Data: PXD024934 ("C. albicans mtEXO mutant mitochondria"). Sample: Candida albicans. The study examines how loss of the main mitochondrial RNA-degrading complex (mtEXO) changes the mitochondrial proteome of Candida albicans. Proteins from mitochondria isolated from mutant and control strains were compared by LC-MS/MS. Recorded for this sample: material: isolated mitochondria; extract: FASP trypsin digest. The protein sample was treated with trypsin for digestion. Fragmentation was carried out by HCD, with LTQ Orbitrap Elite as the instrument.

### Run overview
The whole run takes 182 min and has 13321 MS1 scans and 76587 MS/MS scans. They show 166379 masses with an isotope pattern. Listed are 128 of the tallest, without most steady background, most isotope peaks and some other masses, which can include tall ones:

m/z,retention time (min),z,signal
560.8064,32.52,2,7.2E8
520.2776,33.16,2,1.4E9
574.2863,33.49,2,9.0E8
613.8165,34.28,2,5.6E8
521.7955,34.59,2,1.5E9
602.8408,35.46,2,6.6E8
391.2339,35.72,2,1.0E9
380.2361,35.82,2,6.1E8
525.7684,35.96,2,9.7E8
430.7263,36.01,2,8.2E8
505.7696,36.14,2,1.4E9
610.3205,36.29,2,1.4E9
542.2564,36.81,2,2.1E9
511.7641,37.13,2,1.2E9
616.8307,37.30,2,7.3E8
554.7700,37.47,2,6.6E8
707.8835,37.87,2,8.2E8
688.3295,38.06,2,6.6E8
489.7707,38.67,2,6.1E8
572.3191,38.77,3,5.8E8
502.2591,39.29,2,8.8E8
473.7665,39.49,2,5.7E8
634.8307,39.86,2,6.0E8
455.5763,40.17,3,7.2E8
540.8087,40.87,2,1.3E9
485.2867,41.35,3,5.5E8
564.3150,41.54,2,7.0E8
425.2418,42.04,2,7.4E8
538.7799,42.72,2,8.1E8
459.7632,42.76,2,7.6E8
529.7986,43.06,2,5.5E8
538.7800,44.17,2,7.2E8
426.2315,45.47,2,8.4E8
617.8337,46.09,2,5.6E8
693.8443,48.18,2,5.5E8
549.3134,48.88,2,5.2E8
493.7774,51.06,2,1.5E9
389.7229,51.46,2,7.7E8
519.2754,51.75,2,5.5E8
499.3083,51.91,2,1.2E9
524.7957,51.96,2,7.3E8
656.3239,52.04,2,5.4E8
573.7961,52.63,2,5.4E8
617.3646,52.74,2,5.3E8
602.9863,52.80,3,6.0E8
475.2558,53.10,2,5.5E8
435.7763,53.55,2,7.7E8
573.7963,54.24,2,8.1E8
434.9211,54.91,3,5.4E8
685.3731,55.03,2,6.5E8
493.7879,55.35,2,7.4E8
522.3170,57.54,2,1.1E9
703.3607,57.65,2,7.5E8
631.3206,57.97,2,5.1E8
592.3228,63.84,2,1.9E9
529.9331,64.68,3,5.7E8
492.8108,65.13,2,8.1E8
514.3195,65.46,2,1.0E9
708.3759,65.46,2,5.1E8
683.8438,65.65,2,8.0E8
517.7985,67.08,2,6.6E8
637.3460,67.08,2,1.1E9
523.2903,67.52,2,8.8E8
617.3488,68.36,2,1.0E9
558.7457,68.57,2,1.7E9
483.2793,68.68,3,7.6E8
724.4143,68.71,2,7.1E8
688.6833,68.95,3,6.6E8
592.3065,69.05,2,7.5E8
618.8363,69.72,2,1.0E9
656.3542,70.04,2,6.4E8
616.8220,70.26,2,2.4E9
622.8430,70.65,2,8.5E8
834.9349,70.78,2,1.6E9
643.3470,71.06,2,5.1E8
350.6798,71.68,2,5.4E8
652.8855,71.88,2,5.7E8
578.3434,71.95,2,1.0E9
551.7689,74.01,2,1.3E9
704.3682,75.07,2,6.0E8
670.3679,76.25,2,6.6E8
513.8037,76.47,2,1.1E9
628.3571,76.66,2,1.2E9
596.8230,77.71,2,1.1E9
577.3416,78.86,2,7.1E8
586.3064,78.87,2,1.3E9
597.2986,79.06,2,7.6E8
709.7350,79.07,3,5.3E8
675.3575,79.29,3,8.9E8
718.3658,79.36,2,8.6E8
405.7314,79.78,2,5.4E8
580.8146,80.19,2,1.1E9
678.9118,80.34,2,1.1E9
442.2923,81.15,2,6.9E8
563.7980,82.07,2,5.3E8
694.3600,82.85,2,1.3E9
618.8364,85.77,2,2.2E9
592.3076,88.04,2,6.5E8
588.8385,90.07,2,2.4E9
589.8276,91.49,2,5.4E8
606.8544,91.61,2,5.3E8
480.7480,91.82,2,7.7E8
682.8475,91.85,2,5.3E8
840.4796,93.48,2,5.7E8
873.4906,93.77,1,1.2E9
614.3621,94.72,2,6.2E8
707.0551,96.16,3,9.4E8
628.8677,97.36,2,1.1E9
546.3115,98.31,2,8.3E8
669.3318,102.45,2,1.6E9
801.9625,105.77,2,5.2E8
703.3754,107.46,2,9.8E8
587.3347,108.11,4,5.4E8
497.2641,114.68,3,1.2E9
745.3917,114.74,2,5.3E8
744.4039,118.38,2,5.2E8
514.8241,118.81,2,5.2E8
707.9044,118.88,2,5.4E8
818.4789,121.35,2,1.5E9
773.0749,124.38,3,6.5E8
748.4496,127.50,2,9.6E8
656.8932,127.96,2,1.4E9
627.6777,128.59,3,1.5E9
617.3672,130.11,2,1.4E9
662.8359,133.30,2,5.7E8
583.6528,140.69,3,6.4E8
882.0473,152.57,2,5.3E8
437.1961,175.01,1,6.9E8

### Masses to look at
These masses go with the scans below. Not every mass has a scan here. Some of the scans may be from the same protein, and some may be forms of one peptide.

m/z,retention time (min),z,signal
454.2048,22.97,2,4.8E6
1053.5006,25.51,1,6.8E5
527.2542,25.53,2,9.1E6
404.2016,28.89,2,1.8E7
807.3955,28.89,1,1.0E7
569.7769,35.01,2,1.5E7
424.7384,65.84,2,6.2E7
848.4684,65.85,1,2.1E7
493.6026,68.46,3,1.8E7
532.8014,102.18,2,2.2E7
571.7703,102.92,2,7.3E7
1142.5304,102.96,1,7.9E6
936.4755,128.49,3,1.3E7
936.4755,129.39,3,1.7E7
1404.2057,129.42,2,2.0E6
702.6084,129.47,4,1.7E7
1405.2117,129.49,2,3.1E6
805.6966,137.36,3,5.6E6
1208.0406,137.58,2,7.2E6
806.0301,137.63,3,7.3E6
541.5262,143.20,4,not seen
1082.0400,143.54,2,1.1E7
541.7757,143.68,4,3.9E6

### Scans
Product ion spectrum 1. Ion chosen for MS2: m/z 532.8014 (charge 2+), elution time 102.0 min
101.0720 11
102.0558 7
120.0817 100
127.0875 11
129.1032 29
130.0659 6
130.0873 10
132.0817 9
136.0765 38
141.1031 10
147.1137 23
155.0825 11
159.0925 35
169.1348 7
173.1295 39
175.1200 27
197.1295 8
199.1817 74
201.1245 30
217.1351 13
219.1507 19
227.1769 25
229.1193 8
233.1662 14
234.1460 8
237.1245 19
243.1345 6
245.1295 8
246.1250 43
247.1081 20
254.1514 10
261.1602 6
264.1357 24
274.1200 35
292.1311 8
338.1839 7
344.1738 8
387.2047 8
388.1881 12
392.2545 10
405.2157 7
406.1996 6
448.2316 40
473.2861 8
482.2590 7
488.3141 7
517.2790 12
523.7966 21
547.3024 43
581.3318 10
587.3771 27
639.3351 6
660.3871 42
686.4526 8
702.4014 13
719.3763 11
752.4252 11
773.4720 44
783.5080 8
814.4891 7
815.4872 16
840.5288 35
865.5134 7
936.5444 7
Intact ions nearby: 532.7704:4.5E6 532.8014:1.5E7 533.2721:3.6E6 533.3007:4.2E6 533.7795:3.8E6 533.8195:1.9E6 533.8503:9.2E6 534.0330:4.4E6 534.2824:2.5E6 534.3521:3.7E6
Possible sequences:
1. QYLLVSWR | 99%
Source protein: Pleiotropic ABC efflux transporter of multiple drugs CDR1 (CDR1, Q5ANA3) (or a close relative)
Annotated peaks: 101.0720 a1, 136.0765 Imm-Y, 159.0925 Imm-W, 175.1200 y1, 264.1357 a2, 274.1200 b2-H2O, 292.1311 b2, 344.1738 y2-NH3, 387.2047 b3-H2O, 388.1881 b3-NH3, 405.2157 b3, 448.2316 y3, 523.7966 p-H2O^2, 547.3024 y4, 660.3871 y5, 773.4720 y6, 936.5444 y7

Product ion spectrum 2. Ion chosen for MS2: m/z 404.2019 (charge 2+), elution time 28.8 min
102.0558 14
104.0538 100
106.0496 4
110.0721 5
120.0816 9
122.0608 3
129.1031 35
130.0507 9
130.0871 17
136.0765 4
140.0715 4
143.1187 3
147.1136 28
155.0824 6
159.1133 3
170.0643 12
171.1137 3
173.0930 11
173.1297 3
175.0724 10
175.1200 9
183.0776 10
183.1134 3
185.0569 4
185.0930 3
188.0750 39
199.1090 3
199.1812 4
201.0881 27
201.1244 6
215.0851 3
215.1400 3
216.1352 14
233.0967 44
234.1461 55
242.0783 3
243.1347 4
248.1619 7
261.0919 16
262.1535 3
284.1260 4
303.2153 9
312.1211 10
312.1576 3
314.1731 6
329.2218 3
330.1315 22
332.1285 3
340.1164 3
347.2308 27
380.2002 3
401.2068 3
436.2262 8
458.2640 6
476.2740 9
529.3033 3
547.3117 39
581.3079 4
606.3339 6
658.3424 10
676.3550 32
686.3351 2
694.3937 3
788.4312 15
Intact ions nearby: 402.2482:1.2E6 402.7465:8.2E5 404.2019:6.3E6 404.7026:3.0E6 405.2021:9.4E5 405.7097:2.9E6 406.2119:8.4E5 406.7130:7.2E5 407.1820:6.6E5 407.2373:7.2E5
Possible sequences:
1. MEAELSK | 99%
Source protein: Pleiotropic ABC efflux transporter of multiple drugs CDR1 (CDR1, Q5ANA3) (or a close relative)
Annotated peaks: 102.0558 Imm-E, 104.0538 Imm-M, 129.1031 y1-H2O, 130.0871 y1-NH3, 147.1136 y1, 173.0930 int. EA-CO, 173.1297 int. LS-CO, 183.0776 int. EA-H2O, 183.1134 int. LS-H2O, 201.0881 int. EA, 201.1244 int. LS, 215.1400 int. EL-CO, 216.1352 y2-H2O, 233.0967 a2, 234.1461 y2, 243.1347 int. EL, 261.0919 b2, 312.1211 int. EAE-H2O, 314.1731 int. AEL, 329.2218 y3-H2O, 330.1315 int. EAE, 332.1285 b3, 347.2308 y3, 401.2068 int. AELS, 458.2640 y4-H2O, 476.2740 y4, 529.3033 y5-H2O, 547.3117 y5, 658.3424 y6-H2O, 676.3550 y6

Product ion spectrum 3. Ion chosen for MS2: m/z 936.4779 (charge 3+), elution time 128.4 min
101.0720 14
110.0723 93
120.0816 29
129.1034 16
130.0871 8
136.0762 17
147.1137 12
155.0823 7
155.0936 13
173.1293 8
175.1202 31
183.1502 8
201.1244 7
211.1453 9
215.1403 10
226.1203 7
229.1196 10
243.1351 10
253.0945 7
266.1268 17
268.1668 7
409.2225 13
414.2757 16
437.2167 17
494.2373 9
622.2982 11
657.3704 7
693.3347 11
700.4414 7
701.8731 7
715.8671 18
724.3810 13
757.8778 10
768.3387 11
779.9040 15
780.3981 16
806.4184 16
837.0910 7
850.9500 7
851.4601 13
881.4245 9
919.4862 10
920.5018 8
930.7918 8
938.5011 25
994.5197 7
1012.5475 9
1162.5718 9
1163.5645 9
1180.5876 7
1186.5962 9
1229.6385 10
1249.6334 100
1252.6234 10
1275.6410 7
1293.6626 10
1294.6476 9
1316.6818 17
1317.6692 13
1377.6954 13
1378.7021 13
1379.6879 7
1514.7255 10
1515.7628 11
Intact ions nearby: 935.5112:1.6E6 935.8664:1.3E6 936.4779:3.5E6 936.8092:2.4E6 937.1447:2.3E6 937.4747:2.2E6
Possible sequences:
1. LADHGQAILC[Carbamidomethyl]TIHQPSALIMAEFDR | 99%
Source protein: Pleiotropic ABC efflux transporter of multiple drugs CDR1 (CDR1, Q5ANA3)
Annotated peaks: 101.0720 Imm-Q, 110.0723 Imm-H, 120.0816 Imm-F, 175.1202 y1, 215.1403 int. TI, 226.1203 int. QP, 253.0945 int. DH, 266.1268 int. HQ, 409.2225 a4, 437.2167 b4, 494.2373 b5, 622.2982 b6, 693.3347 b7, 715.8671 b13^2, 757.8778 y13^2, 768.3387 y6, 779.9040 b14^2, 806.4184 b8, 881.4245 y7, 930.7918 p-NH3^3, 994.5197 y8, 1162.5718 b11-H2O, 1163.5645 b11-NH3, 1180.5876 b11, 1249.6334 y11, 1293.6626 b12, 1377.6954 y12, 1378.7021 y12 M+1

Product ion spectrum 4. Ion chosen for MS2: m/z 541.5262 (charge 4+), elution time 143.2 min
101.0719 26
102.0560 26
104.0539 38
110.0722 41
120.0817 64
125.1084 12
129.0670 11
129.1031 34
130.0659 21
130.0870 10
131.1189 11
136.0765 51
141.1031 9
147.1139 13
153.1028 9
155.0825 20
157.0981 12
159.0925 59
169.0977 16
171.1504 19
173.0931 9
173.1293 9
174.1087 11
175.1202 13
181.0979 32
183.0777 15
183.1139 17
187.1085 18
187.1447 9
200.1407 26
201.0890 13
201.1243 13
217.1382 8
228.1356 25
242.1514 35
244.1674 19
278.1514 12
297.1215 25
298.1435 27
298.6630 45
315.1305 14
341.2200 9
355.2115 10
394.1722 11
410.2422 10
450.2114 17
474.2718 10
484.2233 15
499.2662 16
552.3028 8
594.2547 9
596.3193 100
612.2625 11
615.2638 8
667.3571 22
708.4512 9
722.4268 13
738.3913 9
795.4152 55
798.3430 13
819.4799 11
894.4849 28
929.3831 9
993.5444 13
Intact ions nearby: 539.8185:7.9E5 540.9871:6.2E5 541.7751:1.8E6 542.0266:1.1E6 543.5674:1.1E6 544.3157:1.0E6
Possible sequences:
1. EANPAEWMLQVVGAAPGSHAK | 99%
Source protein: Pleiotropic ABC efflux transporter of multiple drugs CDR1 (CDR1, Q5ANA3) (or a close relative)
Annotated peaks: 101.0719 Imm-Q, 102.0560 a1, 104.0539 Imm-M, 110.0722 Imm-H, 129.0670 int. GA, 129.1031 y1-H2O, 130.0870 y1-NH3, 141.1031 int. PA-CO, 147.1139 y1, 155.0825 int. PG, 157.0981 int. VG, 159.0925 Imm-W, 169.0977 int. PA, 173.0931 a2, 183.0777 b2-H2O, 200.1407 y2-H2O, 201.0890 b2, 201.1243 y2-NH3, 228.1356 int. QV, 242.1514 int. LQ, 297.1215 b3-H2O, 298.1435 int. PAE, 298.6630 y6^2, 315.1305 b3, 341.2200 int. LQV, 355.2115 y3, 394.1722 b4-H2O, 450.2114 int. PGSHA, 484.2233 int. PAEW, 499.2662 y5, 552.3028 y12-H2O^2, 594.2547 b6-H2O, 596.3193 y6, 612.2625 b6, 615.2638 int. PAEWM, 667.3571 y7, 738.3913 y8, 795.4152 y9, 798.3430 b7, 894.4849 y10, 929.3831 b8, 993.5444 y11

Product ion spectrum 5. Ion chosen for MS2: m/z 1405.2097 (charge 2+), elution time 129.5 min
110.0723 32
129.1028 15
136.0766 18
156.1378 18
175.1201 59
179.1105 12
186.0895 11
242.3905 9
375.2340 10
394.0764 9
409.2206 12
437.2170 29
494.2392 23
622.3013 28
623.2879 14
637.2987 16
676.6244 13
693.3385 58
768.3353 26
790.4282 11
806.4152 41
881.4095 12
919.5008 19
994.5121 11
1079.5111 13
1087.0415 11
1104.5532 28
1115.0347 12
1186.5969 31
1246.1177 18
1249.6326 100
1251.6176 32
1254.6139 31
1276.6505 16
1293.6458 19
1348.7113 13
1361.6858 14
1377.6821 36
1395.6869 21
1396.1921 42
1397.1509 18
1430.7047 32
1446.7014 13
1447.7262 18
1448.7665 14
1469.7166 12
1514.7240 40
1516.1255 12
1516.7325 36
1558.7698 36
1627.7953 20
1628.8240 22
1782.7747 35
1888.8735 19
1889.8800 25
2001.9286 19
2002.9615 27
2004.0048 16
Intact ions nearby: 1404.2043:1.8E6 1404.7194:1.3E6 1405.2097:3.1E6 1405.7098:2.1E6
Possible sequences:
1. LADHGQAILC[Carbamidomethyl]TIHQPSALIMAEFDR at M+2 | 99%
Source protein: Pleiotropic ABC efflux transporter of multiple drugs CDR1 (CDR1, Q5ANA3)
Annotated peaks: 110.0723 Imm-H, 175.1201 y1, 409.2206 a4, 437.2170 b4, 494.2392 b5, 622.3013 b6, 637.2987 y5, 693.3385 b7, 768.3353 y6, 806.4152 b8, 881.4095 y7, 919.5008 b9, 994.5121 y8, 1079.5111 b10, 1246.1177 y22-NH3^2, 1249.6326 y11, 1254.6139 y22^2, 1276.6505 b12-NH3, 1293.6458 b12, 1377.6821 y12, 1395.6869 p-NH3^2, 1396.1921 p-NH3^2 M+1, 1430.7047 b13, 1514.7240 y13, 1558.7698 b14, 1627.7953 y14, 1888.8735 y16, 1889.8800 y16 M+1

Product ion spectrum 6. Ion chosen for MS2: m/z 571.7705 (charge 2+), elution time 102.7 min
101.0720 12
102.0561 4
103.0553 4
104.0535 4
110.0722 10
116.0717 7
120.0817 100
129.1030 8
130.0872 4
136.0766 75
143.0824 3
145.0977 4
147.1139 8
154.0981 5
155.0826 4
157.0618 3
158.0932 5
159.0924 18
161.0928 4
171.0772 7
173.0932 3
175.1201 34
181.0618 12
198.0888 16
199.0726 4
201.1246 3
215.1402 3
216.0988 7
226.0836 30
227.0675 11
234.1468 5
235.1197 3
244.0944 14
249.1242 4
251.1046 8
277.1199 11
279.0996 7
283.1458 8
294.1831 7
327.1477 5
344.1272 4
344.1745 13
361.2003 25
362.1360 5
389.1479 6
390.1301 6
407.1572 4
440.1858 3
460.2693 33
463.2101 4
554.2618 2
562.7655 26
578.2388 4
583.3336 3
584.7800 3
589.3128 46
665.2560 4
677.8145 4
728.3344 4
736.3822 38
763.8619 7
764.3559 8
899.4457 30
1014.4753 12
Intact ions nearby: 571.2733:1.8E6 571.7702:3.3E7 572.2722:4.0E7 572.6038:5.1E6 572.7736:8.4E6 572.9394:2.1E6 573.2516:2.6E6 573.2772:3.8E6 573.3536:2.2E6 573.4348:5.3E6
Possible sequences:
1. QDYFEVWR | 99%
Source protein: Pleiotropic ABC efflux transporter of multiple drugs CDR1 (CDR1, Q5ANA3) (or a close relative)
Annotated peaks: 101.0720 a1, 102.0561 Imm-E, 120.0817 Imm-F, 136.0766 Imm-Y, 158.0932 y1-NH3, 159.0924 Imm-W, 175.1201 y1, 216.0988 a2, 226.0836 b2-H2O, 227.0675 b2-NH3, 244.0944 b2, 249.1242 int. FE-CO, 251.1046 int. DY-CO, 277.1199 int. FE, 279.0996 int. DY, 344.1745 y2-NH3, 361.2003 y2, 389.1479 b3-H2O, 390.1301 b3-NH3, 407.1572 b3, 440.1858 int. YFE, 460.2693 y3, 562.7655 p-H2O^2, 589.3128 y4, 665.2560 b5-H2O, 736.3822 y5, 899.4457 y6, 1014.4753 y7

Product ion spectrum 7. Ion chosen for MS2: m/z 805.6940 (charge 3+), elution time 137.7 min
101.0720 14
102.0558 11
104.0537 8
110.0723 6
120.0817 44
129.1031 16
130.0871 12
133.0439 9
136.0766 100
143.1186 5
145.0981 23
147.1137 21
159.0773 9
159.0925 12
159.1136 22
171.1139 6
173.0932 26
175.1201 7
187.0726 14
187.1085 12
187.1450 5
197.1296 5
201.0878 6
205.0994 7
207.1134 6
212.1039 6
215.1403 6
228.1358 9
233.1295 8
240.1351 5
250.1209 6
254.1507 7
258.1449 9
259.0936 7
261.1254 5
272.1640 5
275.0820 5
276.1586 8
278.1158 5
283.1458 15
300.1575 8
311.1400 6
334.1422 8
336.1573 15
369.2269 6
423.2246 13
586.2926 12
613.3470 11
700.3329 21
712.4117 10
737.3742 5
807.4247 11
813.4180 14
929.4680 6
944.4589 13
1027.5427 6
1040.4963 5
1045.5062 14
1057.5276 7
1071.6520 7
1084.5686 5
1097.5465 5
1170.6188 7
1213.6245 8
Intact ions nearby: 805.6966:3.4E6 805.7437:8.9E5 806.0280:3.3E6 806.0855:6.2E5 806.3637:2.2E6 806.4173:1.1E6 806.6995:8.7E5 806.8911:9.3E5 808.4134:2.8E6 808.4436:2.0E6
Possible sequences:
1. TAYFGELGENC[Carbamidomethyl]QTMINYFEK | 99%
Source protein: Pleiotropic ABC efflux transporter of multiple drugs CDR1 (CDR1, Q5ANA3) (or a close relative)
Annotated peaks: 101.0720 Imm-Q, 102.0558 Imm-E, 104.0537 Imm-M, 120.0817 Imm-F, 129.1031 y1-H2O, 130.0871 y1-NH3, 133.0439 Imm-C(cam), 136.0766 Imm-Y, 143.1186 int. LG-CO, 145.0981 a2, 147.1137 y1, 159.0773 int. GE-CO, 171.1139 int. LG, 173.0932 b2, 187.0726 int. GE, 205.0994 int. FG, 228.1358 int. IN, 250.1209 int. NY-CO, 258.1449 y2-H2O, 275.0820 int. NC[Carbamidomethyl], 276.1586 y2, 278.1158 int. NY, 283.1458 int. YF-CO, 300.1575 int. GEL, 311.1400 int. YF, 334.1422 int. FGE, 336.1573 b3, 423.2246 y3, 586.2926 y4, 700.3329 y5, 813.4180 y6, 944.4589 y7, 1045.5062 y8

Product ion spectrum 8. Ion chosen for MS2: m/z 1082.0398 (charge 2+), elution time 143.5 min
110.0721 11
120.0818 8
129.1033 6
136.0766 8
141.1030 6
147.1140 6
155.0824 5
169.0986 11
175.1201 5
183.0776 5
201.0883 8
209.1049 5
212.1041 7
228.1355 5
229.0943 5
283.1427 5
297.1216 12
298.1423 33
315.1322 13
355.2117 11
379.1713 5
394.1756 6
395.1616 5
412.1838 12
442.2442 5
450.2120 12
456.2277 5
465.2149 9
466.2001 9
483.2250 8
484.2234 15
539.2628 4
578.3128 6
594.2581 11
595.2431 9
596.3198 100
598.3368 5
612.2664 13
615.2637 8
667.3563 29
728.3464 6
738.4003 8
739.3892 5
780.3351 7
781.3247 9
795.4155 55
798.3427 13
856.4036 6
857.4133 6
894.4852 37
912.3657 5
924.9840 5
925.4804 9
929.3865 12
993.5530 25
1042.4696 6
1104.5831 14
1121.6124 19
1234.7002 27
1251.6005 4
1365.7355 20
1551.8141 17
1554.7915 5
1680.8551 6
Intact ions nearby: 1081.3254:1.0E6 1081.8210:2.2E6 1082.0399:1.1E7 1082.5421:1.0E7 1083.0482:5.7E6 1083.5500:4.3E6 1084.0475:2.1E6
Same neutral mass as scan 4, at another charge and at about the same time. The peaks in common include scan 4's y1, y3, y6, y7, y8, y9, y10 and y11.
Possible sequences:
1. EANPAEWMLQVVGAAPGSHAK | 99%
Source protein: Pleiotropic ABC efflux transporter of multiple drugs CDR1 (CDR1, Q5ANA3) (or a close relative)
Annotated peaks: 110.0721 Imm-H, 129.1033 y1-H2O, 141.1030 int. PA-CO, 147.1140 y1, 155.0824 int. PG, 169.0986 int. PA, 183.0776 b2-H2O, 201.0883 b2, 209.1049 int. HA, 212.1041 int. NP, 228.1355 int. QV, 283.1427 int. ANP, 297.1216 b3-H2O, 298.1423 int. PAE, 315.1322 b3, 355.2117 y3, 394.1756 b4-H2O, 395.1616 b4-NH3, 412.1838 b4, 442.2442 y4, 450.2120 int. PGSHA, 465.2149 b5-H2O, 466.2001 b5-NH3, 483.2250 b5, 484.2234 int. PAEW, 578.3128 y6-H2O, 594.2581 b6-H2O, 595.2431 b6-NH3, 596.3198 y6, 612.2664 b6, 615.2637 int. PAEWM, 667.3563 y7, 728.3464 int. PAEWML, 738.4003 y8, 780.3351 b7-H2O, 781.3247 b7-NH3, 795.4155 y9, 798.3427 b7, 894.4852 y10, 912.3657 b8-NH3, 924.9840 y18^2, 925.4804 y18^2 M+1, 929.3865 b8, 993.5530 y11, 1042.4696 b9, 1104.5831 y12-NH3, 1121.6124 y12, 1234.7002 y13, 1251.6005 b11-H2O, 1365.7355 y14, 1551.8141 y15, 1680.8551 y16

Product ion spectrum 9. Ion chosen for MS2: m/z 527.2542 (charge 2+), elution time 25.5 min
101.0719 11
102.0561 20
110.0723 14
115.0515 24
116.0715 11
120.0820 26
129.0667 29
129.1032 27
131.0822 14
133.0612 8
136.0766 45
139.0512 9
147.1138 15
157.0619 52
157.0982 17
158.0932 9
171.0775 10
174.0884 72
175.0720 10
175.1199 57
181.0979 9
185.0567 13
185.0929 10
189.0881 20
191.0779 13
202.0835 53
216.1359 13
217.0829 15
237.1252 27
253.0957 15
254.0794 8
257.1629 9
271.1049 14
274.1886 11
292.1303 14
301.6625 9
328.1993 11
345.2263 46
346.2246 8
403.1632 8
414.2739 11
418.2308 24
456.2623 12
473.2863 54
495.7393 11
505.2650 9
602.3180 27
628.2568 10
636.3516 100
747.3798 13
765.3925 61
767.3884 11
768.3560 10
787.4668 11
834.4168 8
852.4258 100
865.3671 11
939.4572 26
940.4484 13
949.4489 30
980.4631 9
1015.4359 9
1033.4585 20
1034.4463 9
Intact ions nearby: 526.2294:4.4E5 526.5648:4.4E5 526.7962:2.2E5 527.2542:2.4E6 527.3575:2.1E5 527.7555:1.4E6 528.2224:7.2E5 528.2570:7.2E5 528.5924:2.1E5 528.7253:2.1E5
Possible sequences:
1. NSSEYQAVR | 99%
Source protein: Pleiotropic ABC efflux transporter of multiple drugs CDR1 (CDR1, Q5ANA3) (or a close relative)
Annotated peaks: 101.0719 Imm-Q, 102.0561 Imm-E, 136.0766 Imm-Y, 157.0619 int. SS-H2O, 158.0932 y1-NH3, 174.0884 a2, 175.0720 int. SS, 175.1199 y1, 185.0567 b2-NH3, 189.0881 int. SE-CO, 202.0835 b2, 217.0829 int. SE, 257.1629 y2-NH3, 271.1049 b3-H2O, 274.1886 y2, 292.1303 int. YQ, 328.1993 y3-NH3, 345.2263 y3, 456.2623 y4-NH3, 473.2863 y4, 636.3516 y5, 747.3798 y6-H2O, 765.3925 y6, 834.4168 y7-H2O, 852.4258 y7, 939.4572 y8

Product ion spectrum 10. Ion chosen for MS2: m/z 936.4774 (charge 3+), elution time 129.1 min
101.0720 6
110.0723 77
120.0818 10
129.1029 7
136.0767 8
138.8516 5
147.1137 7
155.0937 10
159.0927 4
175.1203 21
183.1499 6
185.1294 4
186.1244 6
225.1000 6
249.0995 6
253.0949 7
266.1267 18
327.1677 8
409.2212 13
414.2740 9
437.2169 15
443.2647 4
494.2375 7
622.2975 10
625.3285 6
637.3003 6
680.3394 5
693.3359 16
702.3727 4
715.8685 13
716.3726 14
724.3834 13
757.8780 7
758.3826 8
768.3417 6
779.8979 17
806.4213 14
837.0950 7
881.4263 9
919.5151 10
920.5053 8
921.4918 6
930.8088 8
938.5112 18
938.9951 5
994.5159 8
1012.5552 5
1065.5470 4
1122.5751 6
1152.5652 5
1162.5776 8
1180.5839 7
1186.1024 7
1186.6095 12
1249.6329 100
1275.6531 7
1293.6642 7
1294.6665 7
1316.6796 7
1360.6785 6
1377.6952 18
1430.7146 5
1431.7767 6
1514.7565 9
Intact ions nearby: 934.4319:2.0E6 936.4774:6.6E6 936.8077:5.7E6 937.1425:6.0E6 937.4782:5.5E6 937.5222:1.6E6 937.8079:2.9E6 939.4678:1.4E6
The same precursor as scan 3. Recurring here: scan 3's b14^2, y1, y6, y7, y8, y11, y12 and y13^2.
Possible sequences:
1. LADHGQAILC[Carbamidomethyl]TIHQPSALIMAEFDR | 99%
Source protein: Pleiotropic ABC efflux transporter of multiple drugs CDR1 (CDR1, Q5ANA3)
Annotated peaks: 101.0720 Imm-Q, 110.0723 Imm-H, 120.0818 Imm-F, 175.1203 y1, 185.1294 b2, 225.1000 int. DH-CO, 253.0949 int. DH, 266.1267 int. HQ, 409.2212 a4, 437.2169 b4, 494.2375 b5, 622.2975 b6, 625.3285 y11^2, 637.3003 y5, 680.3394 y12-H2O^2, 693.3359 b7, 715.8685 b13^2, 716.3726 b13^2 M+1, 757.8780 y13^2, 758.3826 y13^2 M+1, 768.3417 y6, 779.8979 b14^2, 806.4213 b8, 881.4263 y7, 919.5151 b9, 930.8088 p-NH3^3, 994.5159 y8, 1065.5470 y9, 1152.5652 y10, 1162.5776 b11-H2O, 1180.5839 b11, 1186.1024 b22^2, 1186.6095 b22^2 M+1, 1249.6329 y11, 1275.6531 b12-H2O, 1293.6642 b12, 1294.6665 b12 M+1, 1360.6785 y12-NH3, 1377.6952 y12, 1430.7146 b13, 1514.7565 y13

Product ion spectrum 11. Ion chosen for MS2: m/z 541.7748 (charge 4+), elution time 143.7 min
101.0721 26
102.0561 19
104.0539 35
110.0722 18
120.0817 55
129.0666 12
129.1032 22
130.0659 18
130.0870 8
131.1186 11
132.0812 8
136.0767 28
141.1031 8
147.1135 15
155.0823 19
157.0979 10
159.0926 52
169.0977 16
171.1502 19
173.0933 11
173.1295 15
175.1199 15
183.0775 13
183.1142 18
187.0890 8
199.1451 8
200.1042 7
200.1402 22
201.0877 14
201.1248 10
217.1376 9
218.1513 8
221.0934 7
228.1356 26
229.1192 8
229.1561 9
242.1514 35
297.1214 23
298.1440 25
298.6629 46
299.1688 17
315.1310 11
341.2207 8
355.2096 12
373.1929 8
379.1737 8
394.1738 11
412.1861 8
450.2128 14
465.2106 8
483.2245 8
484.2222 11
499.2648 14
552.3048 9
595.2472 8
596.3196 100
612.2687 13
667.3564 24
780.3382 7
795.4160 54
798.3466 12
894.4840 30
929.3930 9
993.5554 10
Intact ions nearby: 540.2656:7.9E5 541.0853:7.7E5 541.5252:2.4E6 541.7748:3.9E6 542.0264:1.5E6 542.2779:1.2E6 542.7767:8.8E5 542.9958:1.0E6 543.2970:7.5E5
Possible sequences:
1. EANPAEWMLQVVGAAPGSHAK at M+1 | 80%
2. EANPAEWMLEVVGAAPGSHAK | 10%
The fragments do not clearly separate these candidates.
Source protein: Pleiotropic ABC efflux transporter of multiple drugs CDR1 (CDR1, Q5ANA3) (or a close relative), if the peptide is right
Annotated peaks (first sequence): 101.0721 Imm-Q, 102.0561 a1, 104.0539 Imm-M, 110.0722 Imm-H, 129.0666 int. GA, 129.1032 y1-H2O, 130.0870 y1-NH3, 141.1031 int. PA-CO, 147.1135 y1, 155.0823 int. PG, 157.0979 int. VG, 159.0926 Imm-W, 169.0977 int. PA, 171.1502 int. VV-CO, 173.0933 a2, 183.0775 b2-H2O, 199.1451 int. VV, 200.1042 int. GAA, 200.1402 y2-H2O, 201.0877 b2, 201.1248 y2-NH3, 218.1513 y2, 228.1356 int. QV, 242.1514 int. LQ, 297.1214 b3-H2O, 298.1440 int. PAE, 298.6629 y6^2, 315.1310 b3, 341.2207 int. LQV, 355.2096 y3, 373.1929 int. MLQ, 379.1737 int. PGSH, 394.1738 b4-H2O, 412.1861 b4, 450.2128 int. PGSHA, 465.2106 b5-H2O, 483.2245 b5, 484.2222 int. PAEW, 499.2648 y5, 552.3048 y12-H2O^2, 596.3196 y6, 612.2687 b6, 667.3564 y7, 780.3382 b7-H2O, 795.4160 y9, 798.3466 b7, 894.4840 y10, 929.3930 b8, 993.5554 y11

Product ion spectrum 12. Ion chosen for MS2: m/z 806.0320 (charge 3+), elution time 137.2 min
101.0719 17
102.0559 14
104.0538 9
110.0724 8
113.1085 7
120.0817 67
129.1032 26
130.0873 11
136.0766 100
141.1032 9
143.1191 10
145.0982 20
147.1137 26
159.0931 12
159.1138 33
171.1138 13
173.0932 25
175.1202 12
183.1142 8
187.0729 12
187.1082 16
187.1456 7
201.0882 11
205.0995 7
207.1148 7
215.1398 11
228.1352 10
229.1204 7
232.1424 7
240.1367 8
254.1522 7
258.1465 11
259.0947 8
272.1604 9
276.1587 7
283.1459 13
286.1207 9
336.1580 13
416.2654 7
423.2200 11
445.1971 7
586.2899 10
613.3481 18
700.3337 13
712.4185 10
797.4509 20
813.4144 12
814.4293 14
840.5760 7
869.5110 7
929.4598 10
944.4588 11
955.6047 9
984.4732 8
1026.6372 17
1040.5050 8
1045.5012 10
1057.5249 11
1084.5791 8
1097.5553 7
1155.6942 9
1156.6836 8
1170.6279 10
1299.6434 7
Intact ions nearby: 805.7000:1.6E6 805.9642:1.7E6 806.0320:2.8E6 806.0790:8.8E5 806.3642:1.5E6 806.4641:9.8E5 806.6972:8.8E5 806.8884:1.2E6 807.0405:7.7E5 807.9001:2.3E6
Possible sequences:
1. TAYFGELGENC[Carbamidomethyl]QTMINYFEK at M+1 | 98%
Source protein: Pleiotropic ABC efflux transporter of multiple drugs CDR1 (CDR1, Q5ANA3) (or a close relative)
Annotated peaks: 101.0719 Imm-Q, 102.0559 Imm-E, 104.0538 Imm-M, 120.0817 Imm-F, 129.1032 y1-H2O, 130.0873 y1-NH3, 136.0766 Imm-Y, 143.1191 int. LG-CO, 145.0982 a2, 147.1137 y1, 171.1138 int. LG, 173.0932 b2, 187.0729 int. GE, 205.0995 int. FG, 228.1352 int. IN, 258.1465 y2-H2O, 276.1587 y2, 336.1580 b3, 423.2200 y3, 586.2899 y4, 700.3337 y5, 813.4144 y6, 944.4588 y7, 1045.5012 y8

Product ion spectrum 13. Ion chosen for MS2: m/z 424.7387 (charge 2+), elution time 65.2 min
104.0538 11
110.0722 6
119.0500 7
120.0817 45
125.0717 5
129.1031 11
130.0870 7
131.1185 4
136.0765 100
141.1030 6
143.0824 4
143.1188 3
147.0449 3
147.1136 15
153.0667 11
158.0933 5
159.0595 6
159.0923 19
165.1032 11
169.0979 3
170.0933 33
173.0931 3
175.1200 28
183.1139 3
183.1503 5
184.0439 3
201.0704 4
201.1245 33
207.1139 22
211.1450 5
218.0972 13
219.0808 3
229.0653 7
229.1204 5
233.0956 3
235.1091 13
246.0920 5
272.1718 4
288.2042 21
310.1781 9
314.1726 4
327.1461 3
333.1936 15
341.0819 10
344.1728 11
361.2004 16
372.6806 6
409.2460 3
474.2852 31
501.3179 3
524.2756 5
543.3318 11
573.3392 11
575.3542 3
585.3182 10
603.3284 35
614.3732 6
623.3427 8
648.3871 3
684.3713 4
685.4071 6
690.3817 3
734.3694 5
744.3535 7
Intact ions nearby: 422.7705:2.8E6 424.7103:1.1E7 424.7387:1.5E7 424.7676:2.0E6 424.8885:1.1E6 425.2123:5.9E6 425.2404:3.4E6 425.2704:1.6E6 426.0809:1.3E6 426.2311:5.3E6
Possible sequences:
1. YAAPLWK | 98%
Source protein: Pleiotropic ABC efflux transporter of multiple drugs CDR1 (CDR1, Q5ANA3) (or a close relative)
Annotated peaks: 129.1031 y1-H2O, 130.0870 y1-NH3, 136.0765 Imm-Y, 147.1136 y1, 159.0923 Imm-W, 207.1139 a2, 235.1091 b2, 272.1718 y4^2, 333.1936 y2, 543.3318 y4, 614.3732 y5, 685.4071 y6

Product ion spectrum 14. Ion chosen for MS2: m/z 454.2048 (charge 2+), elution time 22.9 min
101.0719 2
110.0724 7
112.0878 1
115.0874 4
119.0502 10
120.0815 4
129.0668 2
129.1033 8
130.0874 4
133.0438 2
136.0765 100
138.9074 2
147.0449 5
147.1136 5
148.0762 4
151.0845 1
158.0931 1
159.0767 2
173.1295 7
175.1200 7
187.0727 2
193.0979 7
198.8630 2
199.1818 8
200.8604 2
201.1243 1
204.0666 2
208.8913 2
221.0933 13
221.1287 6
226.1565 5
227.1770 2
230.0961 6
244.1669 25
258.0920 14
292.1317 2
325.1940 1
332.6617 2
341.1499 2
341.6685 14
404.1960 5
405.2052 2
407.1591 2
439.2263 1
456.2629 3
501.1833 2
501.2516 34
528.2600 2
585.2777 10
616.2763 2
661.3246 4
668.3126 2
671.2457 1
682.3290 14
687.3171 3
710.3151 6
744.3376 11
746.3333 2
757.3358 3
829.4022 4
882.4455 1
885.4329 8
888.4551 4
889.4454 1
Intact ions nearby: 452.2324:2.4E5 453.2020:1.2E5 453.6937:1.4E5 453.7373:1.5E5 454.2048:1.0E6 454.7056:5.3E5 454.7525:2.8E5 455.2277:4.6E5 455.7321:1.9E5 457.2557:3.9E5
Possible sequences:
1. YGADPC[Carbamidomethyl]PK | 99%
Source protein: Pleiotropic ABC efflux transporter of multiple drugs CDR1 (CDR1, Q5ANA3) (or a close relative)
Annotated peaks: 101.0719 int. GA-CO, 129.0668 int. GA, 129.1033 y1-H2O, 130.0874 y1-NH3, 133.0438 Imm-C(cam), 136.0765 Imm-Y, 147.1136 y1, 159.0767 int. AD-CO, 187.0727 int. AD, 193.0979 a2, 221.0933 b2, 226.1565 y2-H2O, 230.0961 int. PC[Carbamidomethyl]-CO, 244.1669 y2, 258.0920 int. PC[Carbamidomethyl], 292.1317 b3, 341.1499 int. GADP, 404.1960 y3, 407.1591 b4, 501.2516 y4, 616.2763 y5, 687.3171 y6, 744.3376 y7

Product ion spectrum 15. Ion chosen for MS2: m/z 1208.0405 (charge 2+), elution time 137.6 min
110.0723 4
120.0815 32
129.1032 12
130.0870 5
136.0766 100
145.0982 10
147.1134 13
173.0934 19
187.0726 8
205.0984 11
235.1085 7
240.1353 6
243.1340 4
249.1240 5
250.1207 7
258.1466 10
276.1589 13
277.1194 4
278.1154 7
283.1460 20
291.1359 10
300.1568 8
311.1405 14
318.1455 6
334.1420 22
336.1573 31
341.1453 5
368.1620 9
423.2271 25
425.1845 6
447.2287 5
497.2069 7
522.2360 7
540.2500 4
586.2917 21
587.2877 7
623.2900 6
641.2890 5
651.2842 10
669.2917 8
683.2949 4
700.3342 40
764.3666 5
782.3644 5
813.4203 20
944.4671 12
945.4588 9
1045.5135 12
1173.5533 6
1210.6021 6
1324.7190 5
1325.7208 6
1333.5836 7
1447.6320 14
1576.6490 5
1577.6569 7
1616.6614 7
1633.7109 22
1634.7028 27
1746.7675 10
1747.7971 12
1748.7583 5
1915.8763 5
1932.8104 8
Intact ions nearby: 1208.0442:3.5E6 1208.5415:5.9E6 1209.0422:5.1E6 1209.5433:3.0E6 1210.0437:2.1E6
The same neutral mass as scan 7, in a different charge state and at about the same time. Shared peaks include scan 7's y1, y2, y3, y4, y5, y6, y7 and y8.
Possible sequences:
1. TAYFGELGENC[Carbamidomethyl]QTMINYFEK | 99%
Source protein: Pleiotropic ABC efflux transporter of multiple drugs CDR1 (CDR1, Q5ANA3) (or a close relative)
Annotated peaks: 120.0815 Imm-F, 129.1032 y1-H2O, 130.0870 y1-NH3, 136.0766 Imm-Y, 145.0982 a2, 147.1134 y1, 173.0934 b2, 187.0726 int. GE, 205.0984 int. FG, 235.1085 int. AY, 243.1340 int. EL, 249.1240 int. FE-CO, 250.1207 int. NY-CO, 258.1466 y2-H2O, 276.1589 y2, 277.1194 int. FE, 278.1154 int. NY, 283.1460 int. YF-CO, 300.1568 int. GEL, 311.1405 int. YF, 318.1455 b3-H2O, 334.1420 int. FGE, 336.1573 b3, 368.1620 int. YFG, 423.2271 y3, 425.1845 int. NYF, 447.2287 int. FGEL, 497.2069 int. YFGE, 522.2360 b5-H2O, 540.2500 b5, 586.2917 y4, 651.2842 b6-H2O, 669.2917 b6, 683.2949 y5-NH3, 700.3342 y5, 764.3666 b7-H2O, 782.3644 b7, 813.4203 y6, 944.4671 y7, 1045.5135 y8, 1173.5533 y9, 1333.5836 y10, 1447.6320 y11, 1576.6490 y12, 1577.6569 y12 M+1, 1616.6614 y13-NH3, 1633.7109 y13, 1634.7028 y13 M+1, 1746.7675 y14

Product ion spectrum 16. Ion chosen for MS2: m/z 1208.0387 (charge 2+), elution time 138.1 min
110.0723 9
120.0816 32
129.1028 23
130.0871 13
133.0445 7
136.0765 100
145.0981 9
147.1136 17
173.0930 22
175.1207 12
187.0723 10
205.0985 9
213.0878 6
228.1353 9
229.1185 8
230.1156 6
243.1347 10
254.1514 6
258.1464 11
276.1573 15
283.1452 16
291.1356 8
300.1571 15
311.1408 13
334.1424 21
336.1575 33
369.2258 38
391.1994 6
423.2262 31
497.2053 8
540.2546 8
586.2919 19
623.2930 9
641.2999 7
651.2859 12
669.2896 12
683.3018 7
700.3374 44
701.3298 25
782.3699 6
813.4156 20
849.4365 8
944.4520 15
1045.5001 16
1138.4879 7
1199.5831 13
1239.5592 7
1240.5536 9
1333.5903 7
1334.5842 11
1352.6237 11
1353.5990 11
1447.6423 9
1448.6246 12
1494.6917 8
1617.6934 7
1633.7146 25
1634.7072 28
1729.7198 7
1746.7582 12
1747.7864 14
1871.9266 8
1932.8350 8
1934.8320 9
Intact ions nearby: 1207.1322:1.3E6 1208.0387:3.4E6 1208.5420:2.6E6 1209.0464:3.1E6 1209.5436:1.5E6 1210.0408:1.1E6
Same neutral mass as scan 7, in a different charge state and at about the same time. Shared peaks include that scan's y1, y2, y3, y4, y5, y6, y7 and y8.
Possible sequences:
1. TAYFGELGENC[Carbamidomethyl]QTMINYFEK | 99%
Source protein: Pleiotropic ABC efflux transporter of multiple drugs CDR1 (CDR1, Q5ANA3) (or a close relative)
Annotated peaks: 120.0816 Imm-F, 129.1028 y1-H2O, 130.0871 y1-NH3, 133.0445 Imm-C(cam), 136.0765 Imm-Y, 145.0981 a2, 147.1136 y1, 173.0930 b2, 187.0723 int. GE, 205.0985 int. FG, 228.1353 int. IN, 230.1156 int. QT, 243.1347 int. EL, 258.1464 y2-H2O, 276.1573 y2, 283.1452 int. YF-CO, 300.1571 int. GEL, 311.1408 int. YF, 334.1424 int. FGE, 336.1575 b3, 391.1994 int. INY, 423.2262 y3, 497.2053 int. YFGE, 540.2546 b5, 586.2919 y4, 641.2999 a6, 651.2859 b6-H2O, 669.2896 b6, 683.3018 y5-NH3, 700.3374 y5, 782.3699 b7, 813.4156 y6, 944.4520 y7, 1045.5001 y8, 1333.5903 y10, 1334.5842 y10 M+1, 1447.6423 y11, 1633.7146 y13, 1634.7072 y13 M+1, 1746.7582 y14, 1932.8350 y16

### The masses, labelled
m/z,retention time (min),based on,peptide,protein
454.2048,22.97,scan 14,YGADPC[Carbamidomethyl]PK,CDR1 (or a close relative)
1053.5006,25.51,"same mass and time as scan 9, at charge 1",NSSEYQAVR,CDR1 (or a close relative)
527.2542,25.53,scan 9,NSSEYQAVR,CDR1 (or a close relative)
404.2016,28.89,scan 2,MEAELSK,CDR1 (or a close relative)
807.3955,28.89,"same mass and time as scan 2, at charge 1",MEAELSK,CDR1 (or a close relative)
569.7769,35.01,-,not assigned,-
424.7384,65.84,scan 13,YAAPLWK,CDR1 (or a close relative)
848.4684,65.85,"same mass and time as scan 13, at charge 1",YAAPLWK,CDR1 (or a close relative)
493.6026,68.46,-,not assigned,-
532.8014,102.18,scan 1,QYLLVSWR,CDR1 (or a close relative)
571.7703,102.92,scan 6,QDYFEVWR,CDR1 (or a close relative)
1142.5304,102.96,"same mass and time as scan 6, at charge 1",QDYFEVWR,CDR1 (or a close relative)
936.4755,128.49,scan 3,LADHGQAILC[Carbamidomethyl]TIHQPSALIMAEFDR,CDR1
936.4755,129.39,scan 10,LADHGQAILC[Carbamidomethyl]TIHQPSALIMAEFDR,CDR1
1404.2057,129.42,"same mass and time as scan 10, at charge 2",LADHGQAILC[Carbamidomethyl]TIHQPSALIMAEFDR,CDR1
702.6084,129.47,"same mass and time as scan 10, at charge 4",LADHGQAILC[Carbamidomethyl]TIHQPSALIMAEFDR,CDR1
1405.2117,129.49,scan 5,LADHGQAILC[Carbamidomethyl]TIHQPSALIMAEFDR at M+2,CDR1
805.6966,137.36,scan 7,TAYFGELGENC[Carbamidomethyl]QTMINYFEK,CDR1 (or a close relative)
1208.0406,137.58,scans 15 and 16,TAYFGELGENC[Carbamidomethyl]QTMINYFEK,CDR1 (or a close relative)
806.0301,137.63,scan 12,TAYFGELGENC[Carbamidomethyl]QTMINYFEK at M+1,CDR1 (or a close relative)
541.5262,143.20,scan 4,EANPAEWMLQVVGAAPGSHAK,CDR1 (or a close relative)
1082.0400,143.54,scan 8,EANPAEWMLQVVGAAPGSHAK,CDR1 (or a close relative)
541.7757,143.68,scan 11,EANPAEWMLQVVGAAPGSHAK at M+1 (uncertain),"CDR1 (or a close relative), if the peptide is right"

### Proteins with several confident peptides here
- Scans 1, 2, 3, 4, 5, 6, 7, 8, 9, 10, 12, 13, 14, 15 and 16: 9 peptides of Pleiotropic ABC efflux transporter of multiple drugs CDR1 (CDR1, Q5ANA3). These scans cover residues 1047-1071, 1081-1146, 1152-1158 and 1171-1185 of its 1501 residues. 8 of the peptides could also come from a close relative. Scan 11 may belong here too.